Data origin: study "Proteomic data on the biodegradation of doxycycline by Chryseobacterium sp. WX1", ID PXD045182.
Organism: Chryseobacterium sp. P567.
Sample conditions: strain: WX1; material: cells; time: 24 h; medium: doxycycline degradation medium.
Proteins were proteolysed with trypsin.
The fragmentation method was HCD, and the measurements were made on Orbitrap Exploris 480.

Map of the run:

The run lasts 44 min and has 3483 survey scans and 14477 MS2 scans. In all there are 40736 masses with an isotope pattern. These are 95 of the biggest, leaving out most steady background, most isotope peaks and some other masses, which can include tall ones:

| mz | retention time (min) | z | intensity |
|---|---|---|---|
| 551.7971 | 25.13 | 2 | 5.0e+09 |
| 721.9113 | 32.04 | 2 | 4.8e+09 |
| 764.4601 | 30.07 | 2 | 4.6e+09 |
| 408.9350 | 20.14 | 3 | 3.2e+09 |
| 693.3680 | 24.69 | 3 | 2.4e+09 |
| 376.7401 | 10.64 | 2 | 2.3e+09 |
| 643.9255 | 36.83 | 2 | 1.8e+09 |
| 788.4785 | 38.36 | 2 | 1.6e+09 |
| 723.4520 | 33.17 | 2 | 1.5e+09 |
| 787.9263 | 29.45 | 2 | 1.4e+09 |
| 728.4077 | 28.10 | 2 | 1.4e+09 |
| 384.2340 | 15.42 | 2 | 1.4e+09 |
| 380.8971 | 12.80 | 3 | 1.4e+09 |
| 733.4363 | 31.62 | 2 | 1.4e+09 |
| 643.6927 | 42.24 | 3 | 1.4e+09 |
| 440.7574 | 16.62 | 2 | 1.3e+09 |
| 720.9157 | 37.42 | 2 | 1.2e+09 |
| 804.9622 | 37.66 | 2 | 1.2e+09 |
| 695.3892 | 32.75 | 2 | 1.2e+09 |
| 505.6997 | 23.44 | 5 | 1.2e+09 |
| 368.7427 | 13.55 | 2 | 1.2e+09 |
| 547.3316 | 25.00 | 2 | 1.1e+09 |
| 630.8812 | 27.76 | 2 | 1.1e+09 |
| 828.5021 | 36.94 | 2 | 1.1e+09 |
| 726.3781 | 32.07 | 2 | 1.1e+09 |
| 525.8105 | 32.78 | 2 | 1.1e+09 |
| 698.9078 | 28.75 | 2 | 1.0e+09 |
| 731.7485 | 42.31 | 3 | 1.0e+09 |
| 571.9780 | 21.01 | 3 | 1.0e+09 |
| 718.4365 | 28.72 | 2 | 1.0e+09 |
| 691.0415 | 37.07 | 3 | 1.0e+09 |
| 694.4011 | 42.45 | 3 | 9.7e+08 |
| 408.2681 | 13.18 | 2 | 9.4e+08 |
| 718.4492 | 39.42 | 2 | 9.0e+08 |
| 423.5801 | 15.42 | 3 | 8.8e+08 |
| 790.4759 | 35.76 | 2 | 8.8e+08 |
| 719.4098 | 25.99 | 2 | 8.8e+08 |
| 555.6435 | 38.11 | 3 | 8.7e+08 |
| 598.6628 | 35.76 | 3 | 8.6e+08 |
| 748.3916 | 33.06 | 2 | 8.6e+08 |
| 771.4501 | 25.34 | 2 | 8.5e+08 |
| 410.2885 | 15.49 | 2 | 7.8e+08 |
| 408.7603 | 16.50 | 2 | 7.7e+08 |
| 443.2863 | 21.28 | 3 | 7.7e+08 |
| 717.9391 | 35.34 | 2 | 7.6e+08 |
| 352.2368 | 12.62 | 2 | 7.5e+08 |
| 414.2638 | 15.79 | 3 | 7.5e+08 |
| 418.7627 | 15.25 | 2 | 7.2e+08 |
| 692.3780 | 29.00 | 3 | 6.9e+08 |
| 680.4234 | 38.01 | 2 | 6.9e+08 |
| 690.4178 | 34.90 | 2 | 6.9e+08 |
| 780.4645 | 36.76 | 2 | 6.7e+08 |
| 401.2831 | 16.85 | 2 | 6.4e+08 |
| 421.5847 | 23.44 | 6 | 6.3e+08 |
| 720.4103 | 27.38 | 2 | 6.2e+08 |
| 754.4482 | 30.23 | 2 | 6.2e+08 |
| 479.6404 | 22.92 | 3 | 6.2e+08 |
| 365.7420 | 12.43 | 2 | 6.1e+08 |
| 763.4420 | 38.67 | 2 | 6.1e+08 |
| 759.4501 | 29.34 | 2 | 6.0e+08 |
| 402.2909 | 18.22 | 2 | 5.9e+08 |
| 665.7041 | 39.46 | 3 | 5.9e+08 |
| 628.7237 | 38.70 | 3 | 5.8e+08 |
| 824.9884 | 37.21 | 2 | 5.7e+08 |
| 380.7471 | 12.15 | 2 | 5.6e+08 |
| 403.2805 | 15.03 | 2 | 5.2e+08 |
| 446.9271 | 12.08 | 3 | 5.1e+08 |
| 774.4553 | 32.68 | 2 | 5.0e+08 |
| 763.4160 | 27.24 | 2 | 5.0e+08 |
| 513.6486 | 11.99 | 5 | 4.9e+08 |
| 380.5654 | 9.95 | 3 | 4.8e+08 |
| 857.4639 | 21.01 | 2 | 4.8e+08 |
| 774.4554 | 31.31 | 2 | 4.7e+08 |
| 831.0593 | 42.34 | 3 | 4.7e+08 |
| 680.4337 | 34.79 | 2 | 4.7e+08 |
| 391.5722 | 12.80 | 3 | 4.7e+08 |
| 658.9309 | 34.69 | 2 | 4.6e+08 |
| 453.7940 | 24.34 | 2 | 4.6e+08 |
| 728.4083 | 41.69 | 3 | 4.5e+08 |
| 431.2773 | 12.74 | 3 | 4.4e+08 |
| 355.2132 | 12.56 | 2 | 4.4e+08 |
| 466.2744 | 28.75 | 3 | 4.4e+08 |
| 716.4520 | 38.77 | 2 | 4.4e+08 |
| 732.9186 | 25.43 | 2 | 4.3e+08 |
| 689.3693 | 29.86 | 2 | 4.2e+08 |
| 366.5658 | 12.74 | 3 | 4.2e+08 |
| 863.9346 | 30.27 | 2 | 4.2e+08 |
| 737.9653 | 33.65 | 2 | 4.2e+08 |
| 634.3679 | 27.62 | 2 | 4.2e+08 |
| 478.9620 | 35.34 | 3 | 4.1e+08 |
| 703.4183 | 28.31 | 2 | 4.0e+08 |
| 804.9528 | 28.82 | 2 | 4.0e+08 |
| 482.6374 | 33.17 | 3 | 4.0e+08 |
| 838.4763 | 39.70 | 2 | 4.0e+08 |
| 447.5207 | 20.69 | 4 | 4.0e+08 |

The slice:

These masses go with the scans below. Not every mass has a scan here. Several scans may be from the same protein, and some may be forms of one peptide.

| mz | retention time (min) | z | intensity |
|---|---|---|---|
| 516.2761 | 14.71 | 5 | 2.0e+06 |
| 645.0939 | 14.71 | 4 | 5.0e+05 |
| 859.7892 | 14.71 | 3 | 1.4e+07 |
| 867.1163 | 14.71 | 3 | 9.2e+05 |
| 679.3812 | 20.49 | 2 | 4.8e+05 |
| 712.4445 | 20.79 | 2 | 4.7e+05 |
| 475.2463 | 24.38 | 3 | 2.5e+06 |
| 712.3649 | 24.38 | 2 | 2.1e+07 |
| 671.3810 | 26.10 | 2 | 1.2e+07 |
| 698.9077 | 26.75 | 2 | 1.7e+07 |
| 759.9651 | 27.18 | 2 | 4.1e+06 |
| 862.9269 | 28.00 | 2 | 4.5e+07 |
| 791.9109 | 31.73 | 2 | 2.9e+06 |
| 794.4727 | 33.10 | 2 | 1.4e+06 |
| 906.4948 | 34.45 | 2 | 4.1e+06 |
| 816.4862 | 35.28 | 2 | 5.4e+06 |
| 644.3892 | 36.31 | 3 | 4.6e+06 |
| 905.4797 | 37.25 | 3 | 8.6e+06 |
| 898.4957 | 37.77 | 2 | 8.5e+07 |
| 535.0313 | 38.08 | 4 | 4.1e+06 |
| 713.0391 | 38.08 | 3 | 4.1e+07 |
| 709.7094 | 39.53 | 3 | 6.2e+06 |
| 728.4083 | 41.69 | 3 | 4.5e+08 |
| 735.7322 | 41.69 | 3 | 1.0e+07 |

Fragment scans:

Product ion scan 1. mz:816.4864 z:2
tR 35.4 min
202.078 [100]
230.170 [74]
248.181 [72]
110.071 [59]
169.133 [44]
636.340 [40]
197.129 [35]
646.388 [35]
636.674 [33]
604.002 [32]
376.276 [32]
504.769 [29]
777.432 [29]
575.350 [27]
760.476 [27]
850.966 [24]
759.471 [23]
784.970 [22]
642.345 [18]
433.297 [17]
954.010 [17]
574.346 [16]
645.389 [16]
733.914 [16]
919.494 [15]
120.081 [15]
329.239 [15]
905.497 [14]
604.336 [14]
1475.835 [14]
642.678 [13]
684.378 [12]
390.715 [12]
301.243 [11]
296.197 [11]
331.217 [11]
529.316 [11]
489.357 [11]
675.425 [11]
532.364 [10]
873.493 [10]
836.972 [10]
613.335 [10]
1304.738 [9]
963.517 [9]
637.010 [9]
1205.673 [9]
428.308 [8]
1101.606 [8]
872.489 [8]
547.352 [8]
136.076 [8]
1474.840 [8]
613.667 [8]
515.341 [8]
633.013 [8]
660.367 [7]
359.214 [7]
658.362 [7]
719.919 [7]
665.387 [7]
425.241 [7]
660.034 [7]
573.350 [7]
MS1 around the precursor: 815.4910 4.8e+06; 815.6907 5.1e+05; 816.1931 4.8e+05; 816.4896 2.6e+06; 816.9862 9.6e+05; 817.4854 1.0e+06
Peptide call: (tmt)-VVSLEDVEVGK(tmt)
Conf.: probable
Lower-ranked matches: nothing close
Peak annotations: whole tag at 230.170, a(1) at 301.243, b(1) at 329.239, y(1) at 376.276, b(2) at 428.308, y(2) at 433.297, b(3) at 515.341, y(3) at 532.364, y(5) at 760.476, b(6) at 872.489

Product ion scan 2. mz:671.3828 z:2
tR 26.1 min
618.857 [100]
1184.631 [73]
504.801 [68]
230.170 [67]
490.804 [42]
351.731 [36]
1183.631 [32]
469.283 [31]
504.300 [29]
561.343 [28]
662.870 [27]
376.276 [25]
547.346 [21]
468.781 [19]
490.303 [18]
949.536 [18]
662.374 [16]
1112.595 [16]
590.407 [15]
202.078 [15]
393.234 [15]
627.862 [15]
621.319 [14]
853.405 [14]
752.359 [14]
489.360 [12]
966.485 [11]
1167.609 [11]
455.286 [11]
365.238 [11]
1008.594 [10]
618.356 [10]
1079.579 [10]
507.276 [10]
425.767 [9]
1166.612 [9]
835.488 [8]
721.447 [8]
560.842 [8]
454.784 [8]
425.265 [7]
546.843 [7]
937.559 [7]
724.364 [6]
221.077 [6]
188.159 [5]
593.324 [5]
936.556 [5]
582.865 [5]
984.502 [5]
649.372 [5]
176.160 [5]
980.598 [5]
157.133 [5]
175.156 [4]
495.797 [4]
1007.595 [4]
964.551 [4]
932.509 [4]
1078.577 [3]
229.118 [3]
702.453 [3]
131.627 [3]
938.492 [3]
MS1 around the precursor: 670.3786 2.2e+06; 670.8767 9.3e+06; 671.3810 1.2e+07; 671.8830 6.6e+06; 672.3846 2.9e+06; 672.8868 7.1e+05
Peptide call: (tmt)-YNNMTLK(tmt)
Conf.: secure
Lower-ranked matches: nothing close
Peak annotations: whole tag at 230.170, a(1) at 365.238, y(1) at 376.276, b(1) at 393.234, y(2) at 489.360, b(2) at 507.276, y(3) at 590.407, a(3) at 593.324, b(3) at 621.319, p-H2O++ at 662.374, p-NH3++ at 662.870, y(4) at 721.447, a(4) at 724.364, b(4) at 752.359, y(5) at 835.488, b(5) at 853.405, y(6)-NH3 at 932.509, a(6) at 938.492, y(6) at 949.536, b(6) at 966.485

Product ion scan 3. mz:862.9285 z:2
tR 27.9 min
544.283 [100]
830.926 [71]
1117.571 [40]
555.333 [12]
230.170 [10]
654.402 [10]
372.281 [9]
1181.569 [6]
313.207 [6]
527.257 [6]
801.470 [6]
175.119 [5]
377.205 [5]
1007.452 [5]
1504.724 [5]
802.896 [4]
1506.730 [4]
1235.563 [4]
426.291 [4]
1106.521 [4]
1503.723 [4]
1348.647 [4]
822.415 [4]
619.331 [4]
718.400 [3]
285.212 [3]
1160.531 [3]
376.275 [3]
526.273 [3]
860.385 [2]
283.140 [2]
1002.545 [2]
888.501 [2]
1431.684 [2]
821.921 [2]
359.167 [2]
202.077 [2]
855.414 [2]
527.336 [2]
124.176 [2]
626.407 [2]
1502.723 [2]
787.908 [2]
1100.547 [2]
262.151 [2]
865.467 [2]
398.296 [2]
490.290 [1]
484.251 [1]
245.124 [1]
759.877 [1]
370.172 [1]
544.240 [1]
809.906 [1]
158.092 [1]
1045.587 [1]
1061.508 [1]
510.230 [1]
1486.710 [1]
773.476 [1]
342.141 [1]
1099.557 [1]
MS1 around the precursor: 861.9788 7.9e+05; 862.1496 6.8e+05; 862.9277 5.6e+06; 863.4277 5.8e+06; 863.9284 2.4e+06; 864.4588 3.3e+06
Peptide call: (tmt)-M(ox)IEVFSNDPANSR
Conf.: secure
Lower-ranked matches: nothing close
Peak annotations: y(1)-NH3 at 158.092, y(1) at 175.119, whole tag at 230.170, y(2)-NH3 at 245.124, y(2) at 262.151, internal PAN at 283.140, y(3)-NH3 at 359.167, internal PANS at 370.172, b(1) at 377.205, b(2)-CH4SO at 426.291, b(2) at 490.290, y(5)-H2O at 526.273, y(5)-NH3 at 527.257, y(5) at 544.283, b(3)-CH4SO at 555.333, b(3) at 619.331, b(4)-CH4SO at 654.402, b(4) at 718.400, b(5)-CH4SO at 801.470, p-CH4SO++ at 830.926, y(8) at 860.385, b(5) at 865.467, b(6)-CH4SO at 888.501, b(7)-CH4SO at 1002.545, y(9) at 1007.452, y(10) at 1106.521, b(8)-CH4SO at 1117.571, b(8) at 1181.569, y(11) at 1235.563, y(12) at 1348.647

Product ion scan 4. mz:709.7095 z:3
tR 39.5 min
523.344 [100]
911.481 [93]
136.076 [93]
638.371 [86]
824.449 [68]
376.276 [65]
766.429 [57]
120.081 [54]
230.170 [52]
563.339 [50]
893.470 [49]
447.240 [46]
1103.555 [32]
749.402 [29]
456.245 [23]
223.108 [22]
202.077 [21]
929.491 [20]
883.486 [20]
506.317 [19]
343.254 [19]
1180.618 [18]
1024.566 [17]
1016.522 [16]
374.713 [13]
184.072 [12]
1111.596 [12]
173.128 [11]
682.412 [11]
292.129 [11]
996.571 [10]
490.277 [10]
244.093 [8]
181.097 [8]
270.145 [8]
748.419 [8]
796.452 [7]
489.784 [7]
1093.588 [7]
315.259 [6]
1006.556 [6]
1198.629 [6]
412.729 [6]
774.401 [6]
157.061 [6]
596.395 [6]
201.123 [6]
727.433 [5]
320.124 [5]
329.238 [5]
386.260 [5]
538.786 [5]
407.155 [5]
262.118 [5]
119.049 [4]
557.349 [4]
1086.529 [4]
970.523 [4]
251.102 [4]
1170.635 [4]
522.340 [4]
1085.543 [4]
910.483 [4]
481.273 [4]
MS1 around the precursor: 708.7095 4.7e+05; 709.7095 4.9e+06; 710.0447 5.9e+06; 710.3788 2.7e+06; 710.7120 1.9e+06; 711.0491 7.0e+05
Peptide call: (tmt)-LYGFNSISSYQDFK(tmt)
Conf.: secure
Lower-ranked matches: nothing close
Peak annotations: F immonium at 120.081, Y immonium at 136.076, internal SI-CO at 173.128, internal SI at 201.123, internal SY-CO at 223.108, whole tag at 230.170, internal QD at 244.093, internal SY at 251.102, internal FN at 262.118, internal YQ at 292.129, a(1) at 315.259, b(1) at 343.254, y(4)-H2O++ at 374.713, y(1) at 376.276, internal YQD at 407.155, y(5)-H2O++ at 456.245, b(2) at 506.317, y(2) at 523.344, b(3) at 563.339, y(3) at 638.371, y(4)-H2O at 748.419, y(4)-NH3 at 749.402, y(4) at 766.429, a(5) at 796.452, b(5) at 824.449, a(6) at 883.486, b(6)-H2O at 893.470, b(6) at 911.481, y(5) at 929.491, a(7) at 996.571, b(7)-H2O at 1006.556, y(6) at 1016.522, b(7) at 1024.566, y(7)-H2O at 1085.543, y(7)-NH3 at 1086.529, b(8)-H2O at 1093.588, y(7) at 1103.555, b(8) at 1111.596, a(9) at 1170.635, b(9)-H2O at 1180.618, b(9) at 1198.629

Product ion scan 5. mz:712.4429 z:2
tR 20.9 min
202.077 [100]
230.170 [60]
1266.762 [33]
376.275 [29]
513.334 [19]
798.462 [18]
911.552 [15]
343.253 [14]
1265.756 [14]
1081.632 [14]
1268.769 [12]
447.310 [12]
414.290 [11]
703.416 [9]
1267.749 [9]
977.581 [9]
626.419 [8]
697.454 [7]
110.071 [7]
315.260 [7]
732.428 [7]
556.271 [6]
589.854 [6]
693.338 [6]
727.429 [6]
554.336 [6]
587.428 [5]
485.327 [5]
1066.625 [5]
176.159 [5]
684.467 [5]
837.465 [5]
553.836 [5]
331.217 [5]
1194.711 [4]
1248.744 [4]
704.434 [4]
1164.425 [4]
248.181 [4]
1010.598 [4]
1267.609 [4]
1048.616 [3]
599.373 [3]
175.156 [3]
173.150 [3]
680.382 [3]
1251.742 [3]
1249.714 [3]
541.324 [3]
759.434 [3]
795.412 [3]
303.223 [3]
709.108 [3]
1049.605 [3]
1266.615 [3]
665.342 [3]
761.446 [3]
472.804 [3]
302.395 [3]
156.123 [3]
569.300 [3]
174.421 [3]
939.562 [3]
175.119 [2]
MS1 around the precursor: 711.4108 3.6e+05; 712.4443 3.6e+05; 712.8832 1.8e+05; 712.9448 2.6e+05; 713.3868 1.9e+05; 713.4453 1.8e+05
Peptide call: (tmt)-IAANQAIHK(tmt)
Conf.: secure
Lower-ranked matches: nothing close
Peak annotations: H immonium at 110.071, whole tag at 230.170, a(1) at 315.260, b(1) at 343.253, y(1) at 376.275, b(2) at 414.290, b(3) at 485.327, y(2) at 513.334, y(8)++ at 541.324, b(4) at 599.373, y(3) at 626.419, y(4) at 697.454, b(5) at 727.429, b(6) at 798.462, b(7) at 911.552, y(6) at 939.562, y(7) at 1010.598, b(8) at 1048.616, y(8) at 1081.632

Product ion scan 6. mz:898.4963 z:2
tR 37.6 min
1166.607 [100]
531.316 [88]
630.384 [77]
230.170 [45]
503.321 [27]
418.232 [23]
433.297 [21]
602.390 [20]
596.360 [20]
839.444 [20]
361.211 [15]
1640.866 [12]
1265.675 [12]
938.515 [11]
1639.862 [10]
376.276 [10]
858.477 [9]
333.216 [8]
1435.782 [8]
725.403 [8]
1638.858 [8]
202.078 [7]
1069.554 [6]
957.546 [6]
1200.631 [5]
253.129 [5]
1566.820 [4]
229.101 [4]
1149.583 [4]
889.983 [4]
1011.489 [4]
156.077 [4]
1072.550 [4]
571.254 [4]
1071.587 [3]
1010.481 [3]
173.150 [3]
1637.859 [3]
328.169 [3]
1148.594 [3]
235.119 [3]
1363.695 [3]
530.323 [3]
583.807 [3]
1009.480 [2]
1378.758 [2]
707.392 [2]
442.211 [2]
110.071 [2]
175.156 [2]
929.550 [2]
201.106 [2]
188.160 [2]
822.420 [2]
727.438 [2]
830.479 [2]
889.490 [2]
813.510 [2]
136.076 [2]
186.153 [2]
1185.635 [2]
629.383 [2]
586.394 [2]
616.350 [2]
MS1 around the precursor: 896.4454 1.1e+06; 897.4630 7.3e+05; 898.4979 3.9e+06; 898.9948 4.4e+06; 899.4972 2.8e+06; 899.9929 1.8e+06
Peptide call: (tmt)-MGLVPMVNEYGK(tmt)
Conf.: secure
Lower-ranked matches: nothing close
Peak annotations: Y immonium at 136.076, internal PM-CO at 201.106, internal PM at 229.101, whole tag at 230.170, internal VPM at 328.169, a(1) at 333.216, b(1) at 361.211, y(1) at 376.276, b(2) at 418.232, y(2) at 433.297, internal PMVN at 442.211, a(3) at 503.321, b(3) at 531.316, internal PMVNE at 571.254, y(8)++ at 583.807, y(3) at 596.360, a(4) at 602.390, b(4) at 630.384, y(4)-H2O at 707.392, y(4) at 725.403, b(5) at 727.438, y(5)-NH3 at 822.420, a(6) at 830.479, y(5) at 839.444, b(6) at 858.477, p-H2O++ at 889.490, p-NH3++ at 889.983, a(7) at 929.550, y(6) at 938.515, b(7) at 957.546, y(7) at 1069.554, b(8) at 1071.587, y(8)-H2O at 1148.594, y(8)-NH3 at 1149.583, y(8) at 1166.607, b(9) at 1200.631, y(9) at 1265.675, b(10) at 1363.695, y(10) at 1378.758, y(11) at 1435.782

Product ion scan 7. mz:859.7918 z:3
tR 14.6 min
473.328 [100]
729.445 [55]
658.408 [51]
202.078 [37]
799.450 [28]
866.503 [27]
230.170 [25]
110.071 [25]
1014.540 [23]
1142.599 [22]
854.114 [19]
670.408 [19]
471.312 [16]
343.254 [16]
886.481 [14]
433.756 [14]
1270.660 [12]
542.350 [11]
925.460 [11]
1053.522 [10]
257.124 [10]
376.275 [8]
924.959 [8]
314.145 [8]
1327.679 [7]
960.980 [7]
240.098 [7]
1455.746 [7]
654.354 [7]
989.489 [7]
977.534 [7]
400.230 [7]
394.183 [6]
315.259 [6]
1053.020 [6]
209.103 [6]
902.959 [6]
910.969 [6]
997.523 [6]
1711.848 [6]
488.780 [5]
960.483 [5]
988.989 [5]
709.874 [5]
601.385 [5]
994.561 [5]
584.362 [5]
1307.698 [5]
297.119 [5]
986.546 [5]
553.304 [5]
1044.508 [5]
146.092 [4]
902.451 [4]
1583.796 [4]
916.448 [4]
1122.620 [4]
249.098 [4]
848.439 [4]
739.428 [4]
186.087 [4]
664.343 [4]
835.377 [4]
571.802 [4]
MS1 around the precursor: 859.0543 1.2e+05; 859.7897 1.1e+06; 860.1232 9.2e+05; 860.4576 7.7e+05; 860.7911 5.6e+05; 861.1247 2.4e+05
Peptide call: (tmt)-LQAQESQQQGQQQHAGQPK(tmt)
Conf.: secure
Lower-ranked matches: nothing close
Peak annotations: H immonium at 110.071, internal QG at 186.087, internal HA at 209.103, whole tag at 230.170, internal QQ at 257.124, internal QQG at 314.145, a(1) at 315.259, b(1) at 343.254, y(1) at 376.275, internal QQH at 394.183, y(6)++ at 433.756, b(2) at 471.312, y(2) at 473.328, b(3) at 542.350, y(8)-NH3++ at 553.304, y(3)-NH3 at 584.362, y(3) at 601.385, y(10)++ at 654.354, y(4) at 658.408, b(4) at 670.408, y(11)-NH3++ at 709.874, y(5) at 729.445, b(5) at 799.450, p-NH3+++ at 854.114, y(6) at 866.503, b(6) at 886.481, b(14)-NH3++ at 916.448, b(14)++ at 924.959, b(14)++ M+1 at 925.460, b(15)++ at 960.483, b(15)++ M+1 at 960.980, y(7)-NH3 at 977.534, a(7) at 986.546, b(16)++ at 988.989, b(16)++ M+1 at 989.489, y(7) at 994.561, b(7)-NH3 at 997.523, b(7) at 1014.540, b(17)-NH3++ at 1044.508, b(17)++ at 1053.020, b(17)++ M+1 at 1053.522, y(8) at 1122.620, b(8) at 1142.599, b(9) at 1270.660, y(10) at 1307.698, b(10) at 1327.679, b(11) at 1455.746, b(12) at 1583.796, b(13) at 1711.848

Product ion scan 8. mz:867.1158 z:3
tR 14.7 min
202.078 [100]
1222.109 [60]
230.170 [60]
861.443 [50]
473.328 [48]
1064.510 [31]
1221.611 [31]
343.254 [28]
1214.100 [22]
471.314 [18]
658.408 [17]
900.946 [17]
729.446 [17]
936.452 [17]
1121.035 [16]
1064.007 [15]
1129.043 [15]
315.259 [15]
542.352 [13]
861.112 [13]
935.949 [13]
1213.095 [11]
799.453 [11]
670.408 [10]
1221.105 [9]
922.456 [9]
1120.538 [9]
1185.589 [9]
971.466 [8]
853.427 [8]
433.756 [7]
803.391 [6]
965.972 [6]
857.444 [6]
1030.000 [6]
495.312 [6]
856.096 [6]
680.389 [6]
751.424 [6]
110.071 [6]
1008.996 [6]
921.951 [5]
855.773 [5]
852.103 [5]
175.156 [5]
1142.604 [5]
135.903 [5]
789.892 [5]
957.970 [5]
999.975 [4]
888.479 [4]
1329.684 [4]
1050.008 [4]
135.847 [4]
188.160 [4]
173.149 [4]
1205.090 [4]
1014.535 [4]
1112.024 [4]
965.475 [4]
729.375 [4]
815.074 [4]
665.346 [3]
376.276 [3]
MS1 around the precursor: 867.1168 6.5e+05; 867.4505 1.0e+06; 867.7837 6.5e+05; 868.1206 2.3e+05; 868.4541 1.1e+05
Peptide call: none found

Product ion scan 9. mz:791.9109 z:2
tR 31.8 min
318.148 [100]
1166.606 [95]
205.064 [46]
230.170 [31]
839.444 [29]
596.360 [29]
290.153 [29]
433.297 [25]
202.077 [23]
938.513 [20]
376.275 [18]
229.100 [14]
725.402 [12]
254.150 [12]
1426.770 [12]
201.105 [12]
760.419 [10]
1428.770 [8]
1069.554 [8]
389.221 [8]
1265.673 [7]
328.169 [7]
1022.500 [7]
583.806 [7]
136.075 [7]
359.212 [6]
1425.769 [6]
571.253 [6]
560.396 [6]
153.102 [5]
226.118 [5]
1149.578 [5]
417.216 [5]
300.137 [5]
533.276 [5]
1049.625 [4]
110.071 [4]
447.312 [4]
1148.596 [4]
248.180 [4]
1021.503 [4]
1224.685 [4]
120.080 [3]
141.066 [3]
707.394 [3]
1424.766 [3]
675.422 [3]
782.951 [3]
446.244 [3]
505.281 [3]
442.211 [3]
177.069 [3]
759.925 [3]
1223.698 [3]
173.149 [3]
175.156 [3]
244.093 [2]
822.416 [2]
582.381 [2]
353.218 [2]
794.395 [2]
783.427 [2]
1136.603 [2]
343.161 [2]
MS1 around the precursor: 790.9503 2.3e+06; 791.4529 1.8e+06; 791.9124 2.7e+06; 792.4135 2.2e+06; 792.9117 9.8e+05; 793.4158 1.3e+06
Compared with scan 6, this peptide measures about 213.17 Da lighter. Recurring here: that scan's y(3), y(4), y(5), y(6), y(7), y(8), y(8)++ and y(9). Moved by the same mass: scan 6's b(2) to 205.064, b(3) to 318.148, b(4) to 417.216.
Peptide call: M(ox)GLVPMVNEYGK(tmt)
Conf.: secure
Lower-ranked matches: nothing close
Peak annotations: Y immonium at 136.075, b(2)-CH4SO at 141.066, a(2) at 177.069, internal PM-CO at 201.105, b(2) at 205.064, internal PM at 229.100, whole tag at 230.170, internal NE at 244.093, b(3)-CH4SO at 254.150, a(3) at 290.153, b(3)-H2O at 300.137, b(3) at 318.148, internal VPM at 328.169, internal VNE at 343.161, b(4)-CH4SO at 353.218, y(1) at 376.275, a(4) at 389.221, b(4) at 417.216, y(2) at 433.297, internal PMVN at 442.211, internal PMVNE at 571.253, y(8)++ at 583.806, y(3) at 596.360, y(4)-H2O at 707.394, y(4) at 725.402, y(5)-NH3 at 822.416, y(5) at 839.444, y(6) at 938.513, y(7) at 1069.554, y(8)-H2O at 1148.596, y(8)-NH3 at 1149.578, y(8) at 1166.606, y(9) at 1265.673

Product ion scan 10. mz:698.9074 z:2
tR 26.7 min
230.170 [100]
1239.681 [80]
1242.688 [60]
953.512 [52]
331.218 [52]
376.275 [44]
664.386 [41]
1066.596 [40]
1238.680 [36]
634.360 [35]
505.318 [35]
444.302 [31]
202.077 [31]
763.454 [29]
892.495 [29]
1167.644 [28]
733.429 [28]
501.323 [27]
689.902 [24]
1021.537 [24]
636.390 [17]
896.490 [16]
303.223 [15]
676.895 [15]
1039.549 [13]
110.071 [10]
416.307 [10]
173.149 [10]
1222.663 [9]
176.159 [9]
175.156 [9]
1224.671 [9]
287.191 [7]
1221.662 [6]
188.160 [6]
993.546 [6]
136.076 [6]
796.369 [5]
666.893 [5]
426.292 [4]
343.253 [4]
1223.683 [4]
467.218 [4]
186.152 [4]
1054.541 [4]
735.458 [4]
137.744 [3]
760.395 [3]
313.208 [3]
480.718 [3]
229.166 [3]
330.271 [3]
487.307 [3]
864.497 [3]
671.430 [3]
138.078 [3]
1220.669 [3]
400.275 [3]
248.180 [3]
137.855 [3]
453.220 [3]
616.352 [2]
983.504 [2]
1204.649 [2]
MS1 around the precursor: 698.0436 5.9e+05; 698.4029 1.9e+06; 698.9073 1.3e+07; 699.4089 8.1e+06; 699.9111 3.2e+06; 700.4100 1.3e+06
Peptide call: (tmt)-TLGYVEEK(tmt)
Conf.: secure
Lower-ranked matches: nothing close
Peak annotations: Y immonium at 136.076, whole tag at 230.170, a(1) at 303.223, b(1) at 331.218, y(1) at 376.275, a(2) at 416.307, b(2)-H2O at 426.292, b(2) at 444.302, y(2)-H2O at 487.307, b(3) at 501.323, y(2) at 505.318, y(3)-H2O at 616.352, y(3) at 634.360, a(4) at 636.390, b(4) at 664.386, p-H2O++ at 689.902, y(4) at 733.429, a(5) at 735.458, b(5) at 763.454, a(6) at 864.497, b(6) at 892.495, y(5) at 896.490, y(6) at 953.512, a(7) at 993.546, b(7) at 1021.537, y(7) at 1066.596

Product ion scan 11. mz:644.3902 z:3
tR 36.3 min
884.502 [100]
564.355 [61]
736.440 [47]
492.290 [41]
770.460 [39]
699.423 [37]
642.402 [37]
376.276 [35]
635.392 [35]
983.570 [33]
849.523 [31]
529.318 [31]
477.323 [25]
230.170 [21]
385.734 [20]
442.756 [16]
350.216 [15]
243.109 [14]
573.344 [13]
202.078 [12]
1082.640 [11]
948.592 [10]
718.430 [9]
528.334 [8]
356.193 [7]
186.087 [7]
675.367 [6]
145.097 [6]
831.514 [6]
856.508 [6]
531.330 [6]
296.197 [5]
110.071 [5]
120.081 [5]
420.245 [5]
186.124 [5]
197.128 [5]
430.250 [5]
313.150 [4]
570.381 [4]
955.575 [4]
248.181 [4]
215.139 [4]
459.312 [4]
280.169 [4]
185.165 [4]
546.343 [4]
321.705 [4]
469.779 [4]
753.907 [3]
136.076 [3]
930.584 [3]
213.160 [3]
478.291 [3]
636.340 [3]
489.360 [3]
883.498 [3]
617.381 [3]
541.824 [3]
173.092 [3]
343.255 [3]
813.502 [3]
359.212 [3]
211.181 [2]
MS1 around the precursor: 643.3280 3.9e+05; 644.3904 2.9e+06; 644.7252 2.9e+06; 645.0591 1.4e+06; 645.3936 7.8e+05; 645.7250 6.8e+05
Peptide call: (tmt)-EAVLGANVVLTASTK(tmt)
Conf.: secure
Lower-ranked matches: nothing close
Peak annotations: internal TA-CO at 145.097, internal TA at 173.092, internal VL-CO at 185.165, internal AN at 186.087, internal LT-H2O at 197.128, internal VL at 213.160, internal LT at 215.139, whole tag at 230.170, internal GAN at 243.109, internal LGAN at 356.193, b(1) at 359.212, y(1) at 376.276, b(2) at 430.250, y(2)-H2O at 459.312, y(2) at 477.323, b(3) at 529.318, y(3)-H2O at 546.343, y(3) at 564.355, y(4)-H2O at 617.381, y(4) at 635.392, b(4) at 642.402, b(5) at 699.423, y(5)-H2O at 718.430, y(5) at 736.440, b(6) at 770.460, y(6)-H2O at 831.514, y(6) at 849.523, a(7) at 856.508, b(7) at 884.502, y(7)-H2O at 930.584, y(7) at 948.592, a(8) at 955.575, b(8) at 983.570, b(9) at 1082.640

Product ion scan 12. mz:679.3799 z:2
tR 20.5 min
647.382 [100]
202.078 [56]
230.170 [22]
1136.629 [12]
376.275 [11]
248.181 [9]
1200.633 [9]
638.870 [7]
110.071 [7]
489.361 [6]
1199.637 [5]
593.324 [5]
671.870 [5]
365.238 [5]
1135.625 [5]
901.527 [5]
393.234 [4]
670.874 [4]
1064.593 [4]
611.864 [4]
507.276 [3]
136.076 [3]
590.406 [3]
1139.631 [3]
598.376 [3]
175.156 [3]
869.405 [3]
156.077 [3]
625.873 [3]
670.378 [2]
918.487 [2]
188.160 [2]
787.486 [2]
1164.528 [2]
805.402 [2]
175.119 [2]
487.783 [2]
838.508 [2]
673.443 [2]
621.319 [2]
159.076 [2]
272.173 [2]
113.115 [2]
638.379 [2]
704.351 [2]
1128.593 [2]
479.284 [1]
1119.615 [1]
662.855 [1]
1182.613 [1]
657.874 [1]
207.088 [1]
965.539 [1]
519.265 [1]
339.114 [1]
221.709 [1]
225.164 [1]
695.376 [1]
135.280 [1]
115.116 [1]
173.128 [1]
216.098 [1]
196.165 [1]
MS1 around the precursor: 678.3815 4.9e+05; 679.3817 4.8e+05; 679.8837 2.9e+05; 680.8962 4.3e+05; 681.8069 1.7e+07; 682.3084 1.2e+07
Against scan 2, the neutral mass is about 15.99 Da heavier. The peaks in common include scan 2's b(1), b(2), b(3), y(1), y(2) and y(3). Shifted by that mass: scan 2's b(5) to 869.405, y(6) to 965.539.
Peptide call: (tmt)-YNNM(ox)TLK(tmt)
Conf.: secure
Lower-ranked matches: nothing close
Peak annotations: Y immonium at 136.076, whole tag at 230.170, a(1) at 365.238, y(1) at 376.275, b(1) at 393.234, a(2) at 479.284, y(2) at 489.361, b(2) at 507.276, y(3) at 590.406, a(3) at 593.324, b(3) at 621.319, p-CH4SO++ at 647.382, p-H2O++ at 670.378, p-NH3++ at 670.874, y(4)-CH4SO at 673.443, y(5)-CH4SO at 787.486, b(5)-CH4SO at 805.402, b(5) at 869.405, y(6)-CH4SO at 901.527, b(6)-CH4SO at 918.487, y(6) at 965.539

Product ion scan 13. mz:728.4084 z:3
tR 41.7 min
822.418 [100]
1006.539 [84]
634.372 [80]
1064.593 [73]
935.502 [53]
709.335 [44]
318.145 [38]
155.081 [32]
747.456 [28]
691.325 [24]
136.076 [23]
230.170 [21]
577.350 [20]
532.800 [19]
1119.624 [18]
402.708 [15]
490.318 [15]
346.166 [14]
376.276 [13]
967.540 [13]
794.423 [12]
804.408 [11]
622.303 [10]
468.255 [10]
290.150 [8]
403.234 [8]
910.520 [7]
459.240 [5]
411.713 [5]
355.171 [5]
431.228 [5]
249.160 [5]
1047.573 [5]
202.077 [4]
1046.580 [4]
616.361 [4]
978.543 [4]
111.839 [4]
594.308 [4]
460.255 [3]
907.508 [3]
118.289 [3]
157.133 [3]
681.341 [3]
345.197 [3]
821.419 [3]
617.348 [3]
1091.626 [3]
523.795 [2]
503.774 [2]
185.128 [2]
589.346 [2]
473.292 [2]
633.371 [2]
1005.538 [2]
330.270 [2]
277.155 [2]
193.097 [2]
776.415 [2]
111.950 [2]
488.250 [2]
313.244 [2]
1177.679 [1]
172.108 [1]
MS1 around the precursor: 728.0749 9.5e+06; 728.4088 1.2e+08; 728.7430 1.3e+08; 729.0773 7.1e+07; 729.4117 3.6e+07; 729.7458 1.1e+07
Peptide call: (tmt)-DNYSLLAIPGYLGSNK(tmt)
Conf.: uncertain
Lower-ranked matches: (tmt)-DNYSILAIPGYLGSNK(tmt) - uncertain
Leucine and isoleucine cannot be told apart here.
Peak annotations (best match): Y immonium at 136.076, internal PG at 155.081, internal LA-CO at 157.133, internal LA at 185.128, whole tag at 230.170, internal YL-CO at 249.160, internal YL at 277.155, internal PGY at 318.145, b(1) at 345.197, y(1) at 376.276, internal IPGY at 431.228, b(2) at 459.240, y(2)-NH3 at 473.292, internal PGYLG at 488.250, y(2) at 490.318, y(8)-H2O++ at 523.795, y(8)++ at 532.800, y(3) at 577.350, y(9)++ at 589.346, a(3) at 594.308, y(4)-H2O at 616.361, y(4)-NH3 at 617.348, b(3) at 622.303, y(4) at 634.372, a(4) at 681.341, b(4)-H2O at 691.325, b(4) at 709.335, y(5) at 747.456, a(5) at 794.423, b(5)-H2O at 804.408, b(5) at 822.418, a(6) at 907.508, y(6) at 910.520, b(6) at 935.502, y(7) at 967.540, a(7) at 978.543, b(7) at 1006.539, y(8)-H2O at 1046.580, y(8)-NH3 at 1047.573, y(8) at 1064.593, a(8) at 1091.626, b(8) at 1119.624, y(9) at 1177.679

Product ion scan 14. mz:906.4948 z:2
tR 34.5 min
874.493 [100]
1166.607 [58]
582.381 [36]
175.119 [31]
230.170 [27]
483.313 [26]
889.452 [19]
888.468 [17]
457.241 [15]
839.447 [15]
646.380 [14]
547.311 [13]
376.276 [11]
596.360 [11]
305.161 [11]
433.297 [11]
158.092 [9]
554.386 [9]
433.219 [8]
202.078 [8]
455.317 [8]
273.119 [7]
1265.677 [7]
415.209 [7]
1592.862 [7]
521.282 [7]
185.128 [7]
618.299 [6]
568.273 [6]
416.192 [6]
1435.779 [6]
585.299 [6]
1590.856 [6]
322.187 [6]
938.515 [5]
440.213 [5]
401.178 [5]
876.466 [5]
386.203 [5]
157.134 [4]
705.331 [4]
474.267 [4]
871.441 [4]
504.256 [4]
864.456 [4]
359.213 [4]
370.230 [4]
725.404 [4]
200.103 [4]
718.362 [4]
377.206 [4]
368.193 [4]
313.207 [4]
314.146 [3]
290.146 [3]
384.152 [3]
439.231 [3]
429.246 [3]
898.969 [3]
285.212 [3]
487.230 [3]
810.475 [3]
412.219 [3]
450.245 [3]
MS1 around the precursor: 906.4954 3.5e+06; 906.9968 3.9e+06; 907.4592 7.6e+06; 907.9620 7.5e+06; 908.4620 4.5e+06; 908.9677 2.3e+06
Against scan 9, the neutral mass is about 229.17 Da heavier. Recurring here: scan 9's y(1), y(2), y(3), y(4), y(5), y(6), y(8) and y(9). Moved by the same mass: that scan's b(3) to 547.311, b(4) to 646.380.
Peptide call: (tmt)-M(ox)GLVPMVNEYGK(tmt)
Conf.: secure
Lower-ranked matches: nothing close
Peak annotations: whole tag at 230.170, b(2)-CH4SO at 370.230, y(1) at 376.276, b(1) at 377.206, y(2) at 433.297, b(3)-CH4SO at 483.313, b(3) at 547.311, b(4)-CH4SO at 582.381, y(3) at 596.360, b(4) at 646.380, y(4) at 725.404, b(6)-CH4SO at 810.475, y(5) at 839.447, p-CH4SO++ at 874.493, y(6) at 938.515, y(8) at 1166.607, y(9) at 1265.677, y(11) at 1435.779

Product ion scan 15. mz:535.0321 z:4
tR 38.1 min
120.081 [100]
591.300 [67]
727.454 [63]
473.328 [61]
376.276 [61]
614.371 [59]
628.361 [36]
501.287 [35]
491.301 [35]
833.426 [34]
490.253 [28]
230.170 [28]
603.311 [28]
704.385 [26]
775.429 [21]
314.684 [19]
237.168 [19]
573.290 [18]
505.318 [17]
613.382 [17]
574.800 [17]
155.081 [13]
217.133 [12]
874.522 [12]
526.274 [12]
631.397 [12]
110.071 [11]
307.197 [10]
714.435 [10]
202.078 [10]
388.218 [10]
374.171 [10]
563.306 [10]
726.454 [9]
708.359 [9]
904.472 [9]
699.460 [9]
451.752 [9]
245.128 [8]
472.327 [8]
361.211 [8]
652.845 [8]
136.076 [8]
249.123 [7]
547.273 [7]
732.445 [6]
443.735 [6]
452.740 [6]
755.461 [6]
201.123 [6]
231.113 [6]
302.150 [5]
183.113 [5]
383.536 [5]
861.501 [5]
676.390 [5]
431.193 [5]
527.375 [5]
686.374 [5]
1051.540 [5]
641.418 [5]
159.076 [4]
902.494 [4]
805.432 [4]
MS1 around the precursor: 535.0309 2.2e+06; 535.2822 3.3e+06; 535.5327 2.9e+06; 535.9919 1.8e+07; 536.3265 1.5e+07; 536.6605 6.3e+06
Peptide call: (tmt)-METIEVGPFEFHDK(tmt)
Conf.: secure
Lower-ranked matches: nothing close
Peak annotations: H immonium at 110.071, F immonium at 120.081, internal GP at 155.081, internal PF-CO at 217.133, whole tag at 230.170, internal PF at 245.128, internal GPF at 302.150, y(3)++ at 314.684, b(1) at 361.211, internal PFE at 374.171, y(1) at 376.276, y(7)+++ at 383.536, y(4)++ at 388.218, internal GPFE at 431.193, y(5)-H2O++ at 443.735, y(5)++ at 452.740, b(2) at 490.253, y(2) at 491.301, y(6)++ at 526.274, a(3) at 563.306, b(3)-H2O at 573.290, y(7)++ at 574.800, b(3) at 591.300, y(8)++ at 603.311, y(3) at 628.361, y(9)++ at 652.845, a(4) at 676.390, b(4)-H2O at 686.374, b(4) at 704.385, y(10)-H2O++ at 708.359, y(4) at 775.429, a(5) at 805.432, b(5) at 833.426, y(5) at 904.472, y(6) at 1051.540

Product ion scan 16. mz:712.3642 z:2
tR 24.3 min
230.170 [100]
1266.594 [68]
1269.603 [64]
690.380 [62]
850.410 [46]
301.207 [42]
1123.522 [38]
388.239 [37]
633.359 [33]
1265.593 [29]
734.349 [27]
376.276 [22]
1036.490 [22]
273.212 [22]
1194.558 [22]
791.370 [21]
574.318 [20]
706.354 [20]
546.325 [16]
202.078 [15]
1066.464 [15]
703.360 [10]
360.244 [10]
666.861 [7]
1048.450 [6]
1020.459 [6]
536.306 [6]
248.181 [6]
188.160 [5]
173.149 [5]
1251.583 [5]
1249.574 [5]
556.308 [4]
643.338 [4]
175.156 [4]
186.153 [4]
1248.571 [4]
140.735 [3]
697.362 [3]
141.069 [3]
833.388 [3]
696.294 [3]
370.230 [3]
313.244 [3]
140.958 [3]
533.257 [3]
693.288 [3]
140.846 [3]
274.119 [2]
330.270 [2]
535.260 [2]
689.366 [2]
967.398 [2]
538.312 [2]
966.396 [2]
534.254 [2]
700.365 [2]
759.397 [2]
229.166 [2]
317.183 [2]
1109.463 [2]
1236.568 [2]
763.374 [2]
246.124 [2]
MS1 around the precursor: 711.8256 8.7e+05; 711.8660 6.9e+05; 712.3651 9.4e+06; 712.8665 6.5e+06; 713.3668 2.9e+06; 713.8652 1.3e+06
Peptide call: (tmt)-ASWC(cam)GPC(cam)K(tmt)
Conf.: secure
Lower-ranked matches: nothing close
Peak annotations: whole tag at 230.170, internal SW-CO at 246.124, a(1) at 273.212, internal SW at 274.119, b(1) at 301.207, a(2) at 360.244, b(2)-H2O at 370.230, y(1) at 376.276, b(2) at 388.239, y(2) at 536.306, a(3) at 546.325, b(3)-H2O at 556.308, b(3) at 574.318, y(3) at 633.359, y(4) at 690.380, p-H2O++ at 703.360, a(4) at 706.354, b(4) at 734.349, a(5) at 763.374, b(5) at 791.370, y(5)-NH3 at 833.388, y(5) at 850.410, a(7) at 1020.459, y(6) at 1036.490, b(7) at 1048.450, y(7) at 1123.522

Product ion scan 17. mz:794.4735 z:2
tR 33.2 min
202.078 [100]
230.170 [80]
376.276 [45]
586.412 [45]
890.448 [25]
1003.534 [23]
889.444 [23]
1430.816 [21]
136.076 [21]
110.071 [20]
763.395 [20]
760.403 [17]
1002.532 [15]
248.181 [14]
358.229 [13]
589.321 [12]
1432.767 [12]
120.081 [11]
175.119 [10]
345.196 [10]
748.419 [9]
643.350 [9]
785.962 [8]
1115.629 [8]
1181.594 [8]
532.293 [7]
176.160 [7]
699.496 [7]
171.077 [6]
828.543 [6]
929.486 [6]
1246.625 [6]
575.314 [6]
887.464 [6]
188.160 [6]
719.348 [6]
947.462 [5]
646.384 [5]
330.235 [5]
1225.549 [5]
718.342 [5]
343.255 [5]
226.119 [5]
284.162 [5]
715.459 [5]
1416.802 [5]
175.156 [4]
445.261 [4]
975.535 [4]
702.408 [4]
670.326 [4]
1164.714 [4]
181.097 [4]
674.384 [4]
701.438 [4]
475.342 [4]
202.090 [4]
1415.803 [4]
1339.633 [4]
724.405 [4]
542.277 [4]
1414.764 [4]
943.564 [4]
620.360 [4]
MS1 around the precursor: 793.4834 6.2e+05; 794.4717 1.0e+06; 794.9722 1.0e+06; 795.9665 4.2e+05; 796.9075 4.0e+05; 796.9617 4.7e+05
Peptide call: (tmt)-QSSLDEIPLK(tmt)
Conf.: probable
Lower-ranked matches: nothing close
Peak annotations: whole tag at 230.170, a(1) at 330.235, b(1) at 358.229, y(1) at 376.276, b(2) at 445.261, b(3) at 532.293, y(3) at 586.412, y(4) at 699.496, b(5) at 760.403, p-NH3++ at 785.962, y(5) at 828.543, b(6) at 889.444, b(6) M+1 at 890.448, y(6) at 943.564, b(7) at 1002.532

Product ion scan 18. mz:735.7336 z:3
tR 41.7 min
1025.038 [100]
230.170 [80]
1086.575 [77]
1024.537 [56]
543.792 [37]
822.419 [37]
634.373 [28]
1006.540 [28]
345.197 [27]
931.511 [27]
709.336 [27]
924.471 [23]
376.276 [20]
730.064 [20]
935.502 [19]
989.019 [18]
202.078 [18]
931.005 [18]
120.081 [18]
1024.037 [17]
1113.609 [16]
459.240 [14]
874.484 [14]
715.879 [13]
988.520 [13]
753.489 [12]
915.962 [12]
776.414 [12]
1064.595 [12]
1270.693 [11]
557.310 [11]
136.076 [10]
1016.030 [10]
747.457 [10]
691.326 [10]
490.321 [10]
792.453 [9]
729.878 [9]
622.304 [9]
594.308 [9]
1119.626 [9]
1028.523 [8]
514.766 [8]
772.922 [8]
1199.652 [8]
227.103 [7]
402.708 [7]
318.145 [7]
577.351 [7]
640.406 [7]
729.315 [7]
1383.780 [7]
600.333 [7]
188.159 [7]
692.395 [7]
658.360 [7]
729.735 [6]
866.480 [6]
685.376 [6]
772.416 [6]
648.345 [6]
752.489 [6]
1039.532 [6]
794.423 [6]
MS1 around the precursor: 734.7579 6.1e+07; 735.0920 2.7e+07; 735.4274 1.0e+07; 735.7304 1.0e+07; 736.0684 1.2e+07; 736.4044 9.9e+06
Peptide call: no confident match

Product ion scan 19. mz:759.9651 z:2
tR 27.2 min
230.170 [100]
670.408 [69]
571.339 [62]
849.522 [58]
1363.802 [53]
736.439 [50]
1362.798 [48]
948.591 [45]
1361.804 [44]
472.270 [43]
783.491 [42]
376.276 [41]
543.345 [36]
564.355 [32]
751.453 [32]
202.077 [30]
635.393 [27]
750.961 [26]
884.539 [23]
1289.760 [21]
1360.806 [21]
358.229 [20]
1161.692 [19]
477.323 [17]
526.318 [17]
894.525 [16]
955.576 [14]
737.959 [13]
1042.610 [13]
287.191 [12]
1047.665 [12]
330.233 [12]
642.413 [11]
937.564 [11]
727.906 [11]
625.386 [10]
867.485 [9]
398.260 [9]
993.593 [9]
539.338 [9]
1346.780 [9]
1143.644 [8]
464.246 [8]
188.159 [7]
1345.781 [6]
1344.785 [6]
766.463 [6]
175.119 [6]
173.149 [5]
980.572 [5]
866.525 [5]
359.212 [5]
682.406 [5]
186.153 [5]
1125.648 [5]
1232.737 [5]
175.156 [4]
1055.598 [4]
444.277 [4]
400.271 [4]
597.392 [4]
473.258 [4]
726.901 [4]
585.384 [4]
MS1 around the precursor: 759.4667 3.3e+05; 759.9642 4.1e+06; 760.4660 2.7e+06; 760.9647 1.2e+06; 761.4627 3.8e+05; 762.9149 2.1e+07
Compared with scan 11, the neutral mass is about 412.23 Da lighter. Shared peaks include that scan's y(1), y(2), y(3), y(4), y(5), y(6) and y(7). Moved by the same mass: scan 11's b(5) to 287.191 (b(1) here), b(6) to 358.229 (b(2) here), b(7) to 472.270 (b(3) here), b(8) to 571.339 (b(4) here), b(9) to 670.408 (b(5) here).
Peptide call: (tmt)-GANVVLTASTK(tmt)
Conf.: secure
Lower-ranked matches: nothing close
Peak annotations: whole tag at 230.170, b(1) at 287.191, a(2) at 330.233, b(2) at 358.229, y(1) at 376.276, a(3) at 444.277, b(3) at 472.270, y(2) at 477.323, a(4) at 543.345, y(3) at 564.355, b(4) at 571.339, y(4) at 635.393, a(5) at 642.413, b(5) at 670.408, y(5) at 736.439, p-H2O++ at 750.961, p-NH3++ at 751.453, b(6)-NH3 at 766.463, b(6) at 783.491, y(6) at 849.522, b(7)-H2O at 866.525, b(7) at 884.539, b(8)-H2O at 937.564, y(7) at 948.591, b(8) at 955.576, b(9) at 1042.610, y(8) at 1047.665, b(10)-H2O at 1125.648, y(9) at 1161.692, y(10) at 1232.737

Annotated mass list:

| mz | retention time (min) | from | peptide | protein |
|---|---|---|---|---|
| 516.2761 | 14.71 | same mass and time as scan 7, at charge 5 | (tmt)-LQAQESQQQGQQQHAGQPK(tmt) | Type VI secretion system contractile sheath protein TssC (A0A411DQQ7) |
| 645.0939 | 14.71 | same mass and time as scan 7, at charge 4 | (tmt)-LQAQESQQQGQQQHAGQPK(tmt) | Type VI secretion system contractile sheath protein TssC (A0A411DQQ7) |
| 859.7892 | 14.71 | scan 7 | (tmt)-LQAQESQQQGQQQHAGQPK(tmt) | Type VI secretion system contractile sheath protein TssC (A0A411DQQ7) |
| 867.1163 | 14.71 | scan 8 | not assigned | - |
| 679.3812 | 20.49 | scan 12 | (tmt)-YNNM(ox)TLK(tmt) | GH3 auxin-responsive promoter family protein (A0A411DS96) |
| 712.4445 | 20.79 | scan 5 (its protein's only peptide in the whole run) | (tmt)-IAANQAIHK(tmt) | tsaD (rests on one peptide) |
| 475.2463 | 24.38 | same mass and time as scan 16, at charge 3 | (tmt)-ASWC(cam)GPC(cam)K(tmt) | DUF255 domain-containing protein (A0A411DIR9) |
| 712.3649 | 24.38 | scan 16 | (tmt)-ASWC(cam)GPC(cam)K(tmt) | DUF255 domain-containing protein (A0A411DIR9) |
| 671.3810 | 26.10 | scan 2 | (tmt)-YNNMTLK(tmt) | GH3 auxin-responsive promoter family protein (A0A411DS96) |
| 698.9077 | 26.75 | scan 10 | (tmt)-TLGYVEEK(tmt) | DUF255 domain-containing protein (A0A411DIR9) |
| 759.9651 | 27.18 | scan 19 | (tmt)-GANVVLTASTK(tmt) | 2,3,4,5-tetrahydropyridine-2,6-dicarboxylate N-succinyltransferase (A0A411DTN9) |
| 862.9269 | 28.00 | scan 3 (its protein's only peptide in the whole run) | (tmt)-M(ox)IEVFSNDPANSR | DUF1573 domain-containing protein (A0A1Z3W436) (rests on one peptide) |
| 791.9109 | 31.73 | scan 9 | M(ox)GLVPMVNEYGK(tmt) | Type VI secretion system contractile sheath protein TssC (A0A411DQQ7) |
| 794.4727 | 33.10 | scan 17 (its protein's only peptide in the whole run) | (tmt)-QSSLDEIPLK(tmt) | DUF3857 domain-containing protein (A0A411DM00) (rests on one peptide) |
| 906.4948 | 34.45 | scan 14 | (tmt)-M(ox)GLVPMVNEYGK(tmt) | Type VI secretion system contractile sheath protein TssC (A0A411DQQ7) |
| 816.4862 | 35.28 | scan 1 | (tmt)-VVSLEDVEVGK(tmt) | GH3 auxin-responsive promoter family protein (A0A411DS96) |
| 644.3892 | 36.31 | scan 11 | (tmt)-EAVLGANVVLTASTK(tmt) | 2,3,4,5-tetrahydropyridine-2,6-dicarboxylate N-succinyltransferase (A0A411DTN9) |
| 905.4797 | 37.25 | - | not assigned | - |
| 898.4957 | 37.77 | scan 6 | (tmt)-MGLVPMVNEYGK(tmt) | Type VI secretion system contractile sheath protein TssC (A0A411DQQ7) |
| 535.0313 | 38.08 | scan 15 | (tmt)-METIEVGPFEFHDK(tmt) | 2,3,4,5-tetrahydropyridine-2,6-dicarboxylate N-succinyltransferase (A0A411DTN9) |
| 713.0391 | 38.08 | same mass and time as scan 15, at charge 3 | (tmt)-METIEVGPFEFHDK(tmt) | 2,3,4,5-tetrahydropyridine-2,6-dicarboxylate N-succinyltransferase (A0A411DTN9) |
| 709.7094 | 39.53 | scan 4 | (tmt)-LYGFNSISSYQDFK(tmt) | GH3 auxin-responsive promoter family protein (A0A411DS96) |
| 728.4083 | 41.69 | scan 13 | (tmt)-DNYSLLAIPGYLGSNK(tmt) (I or L uncertain) | Type VI secretion system contractile sheath protein TssC (A0A411DQQ7) |
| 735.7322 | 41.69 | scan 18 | not assigned | - |

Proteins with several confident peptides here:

- Scans 1, 2, 4 and 12: 3 peptides of GH3 auxin-responsive promoter family protein (EU348_19535, A0A411DS96, Chryseobacterium indologenes). These scans cover residues 52-65, 320-330 and 452-458 of its 504 residues.
- Scans 6, 7, 9, 13 and 14: 3 peptides of Type VI secretion system contractile sheath protein TssC (EU348_16560, A0A411DQQ7, Chryseobacterium indologenes). These scans cover residues 5-23, 181-196 and 316-327 of its 453 residues.
- Scans 10 and 16: 2 peptides of DUF255 domain-containing protein (EU348_03420, A0A411DIR9, Chryseobacterium indologenes). These scans cover residues 48-55 and 115-122 of its 386 residues.
- Scans 11, 15 and 19: 3 peptides of 2,3,4,5-tetrahydropyridine-2,6-dicarboxylate N-succinyltransferase (EU348_22280, A0A411DTN9, Chryseobacterium indologenes). These scans cover residues 67-80 and 188-202 of its 270 residues.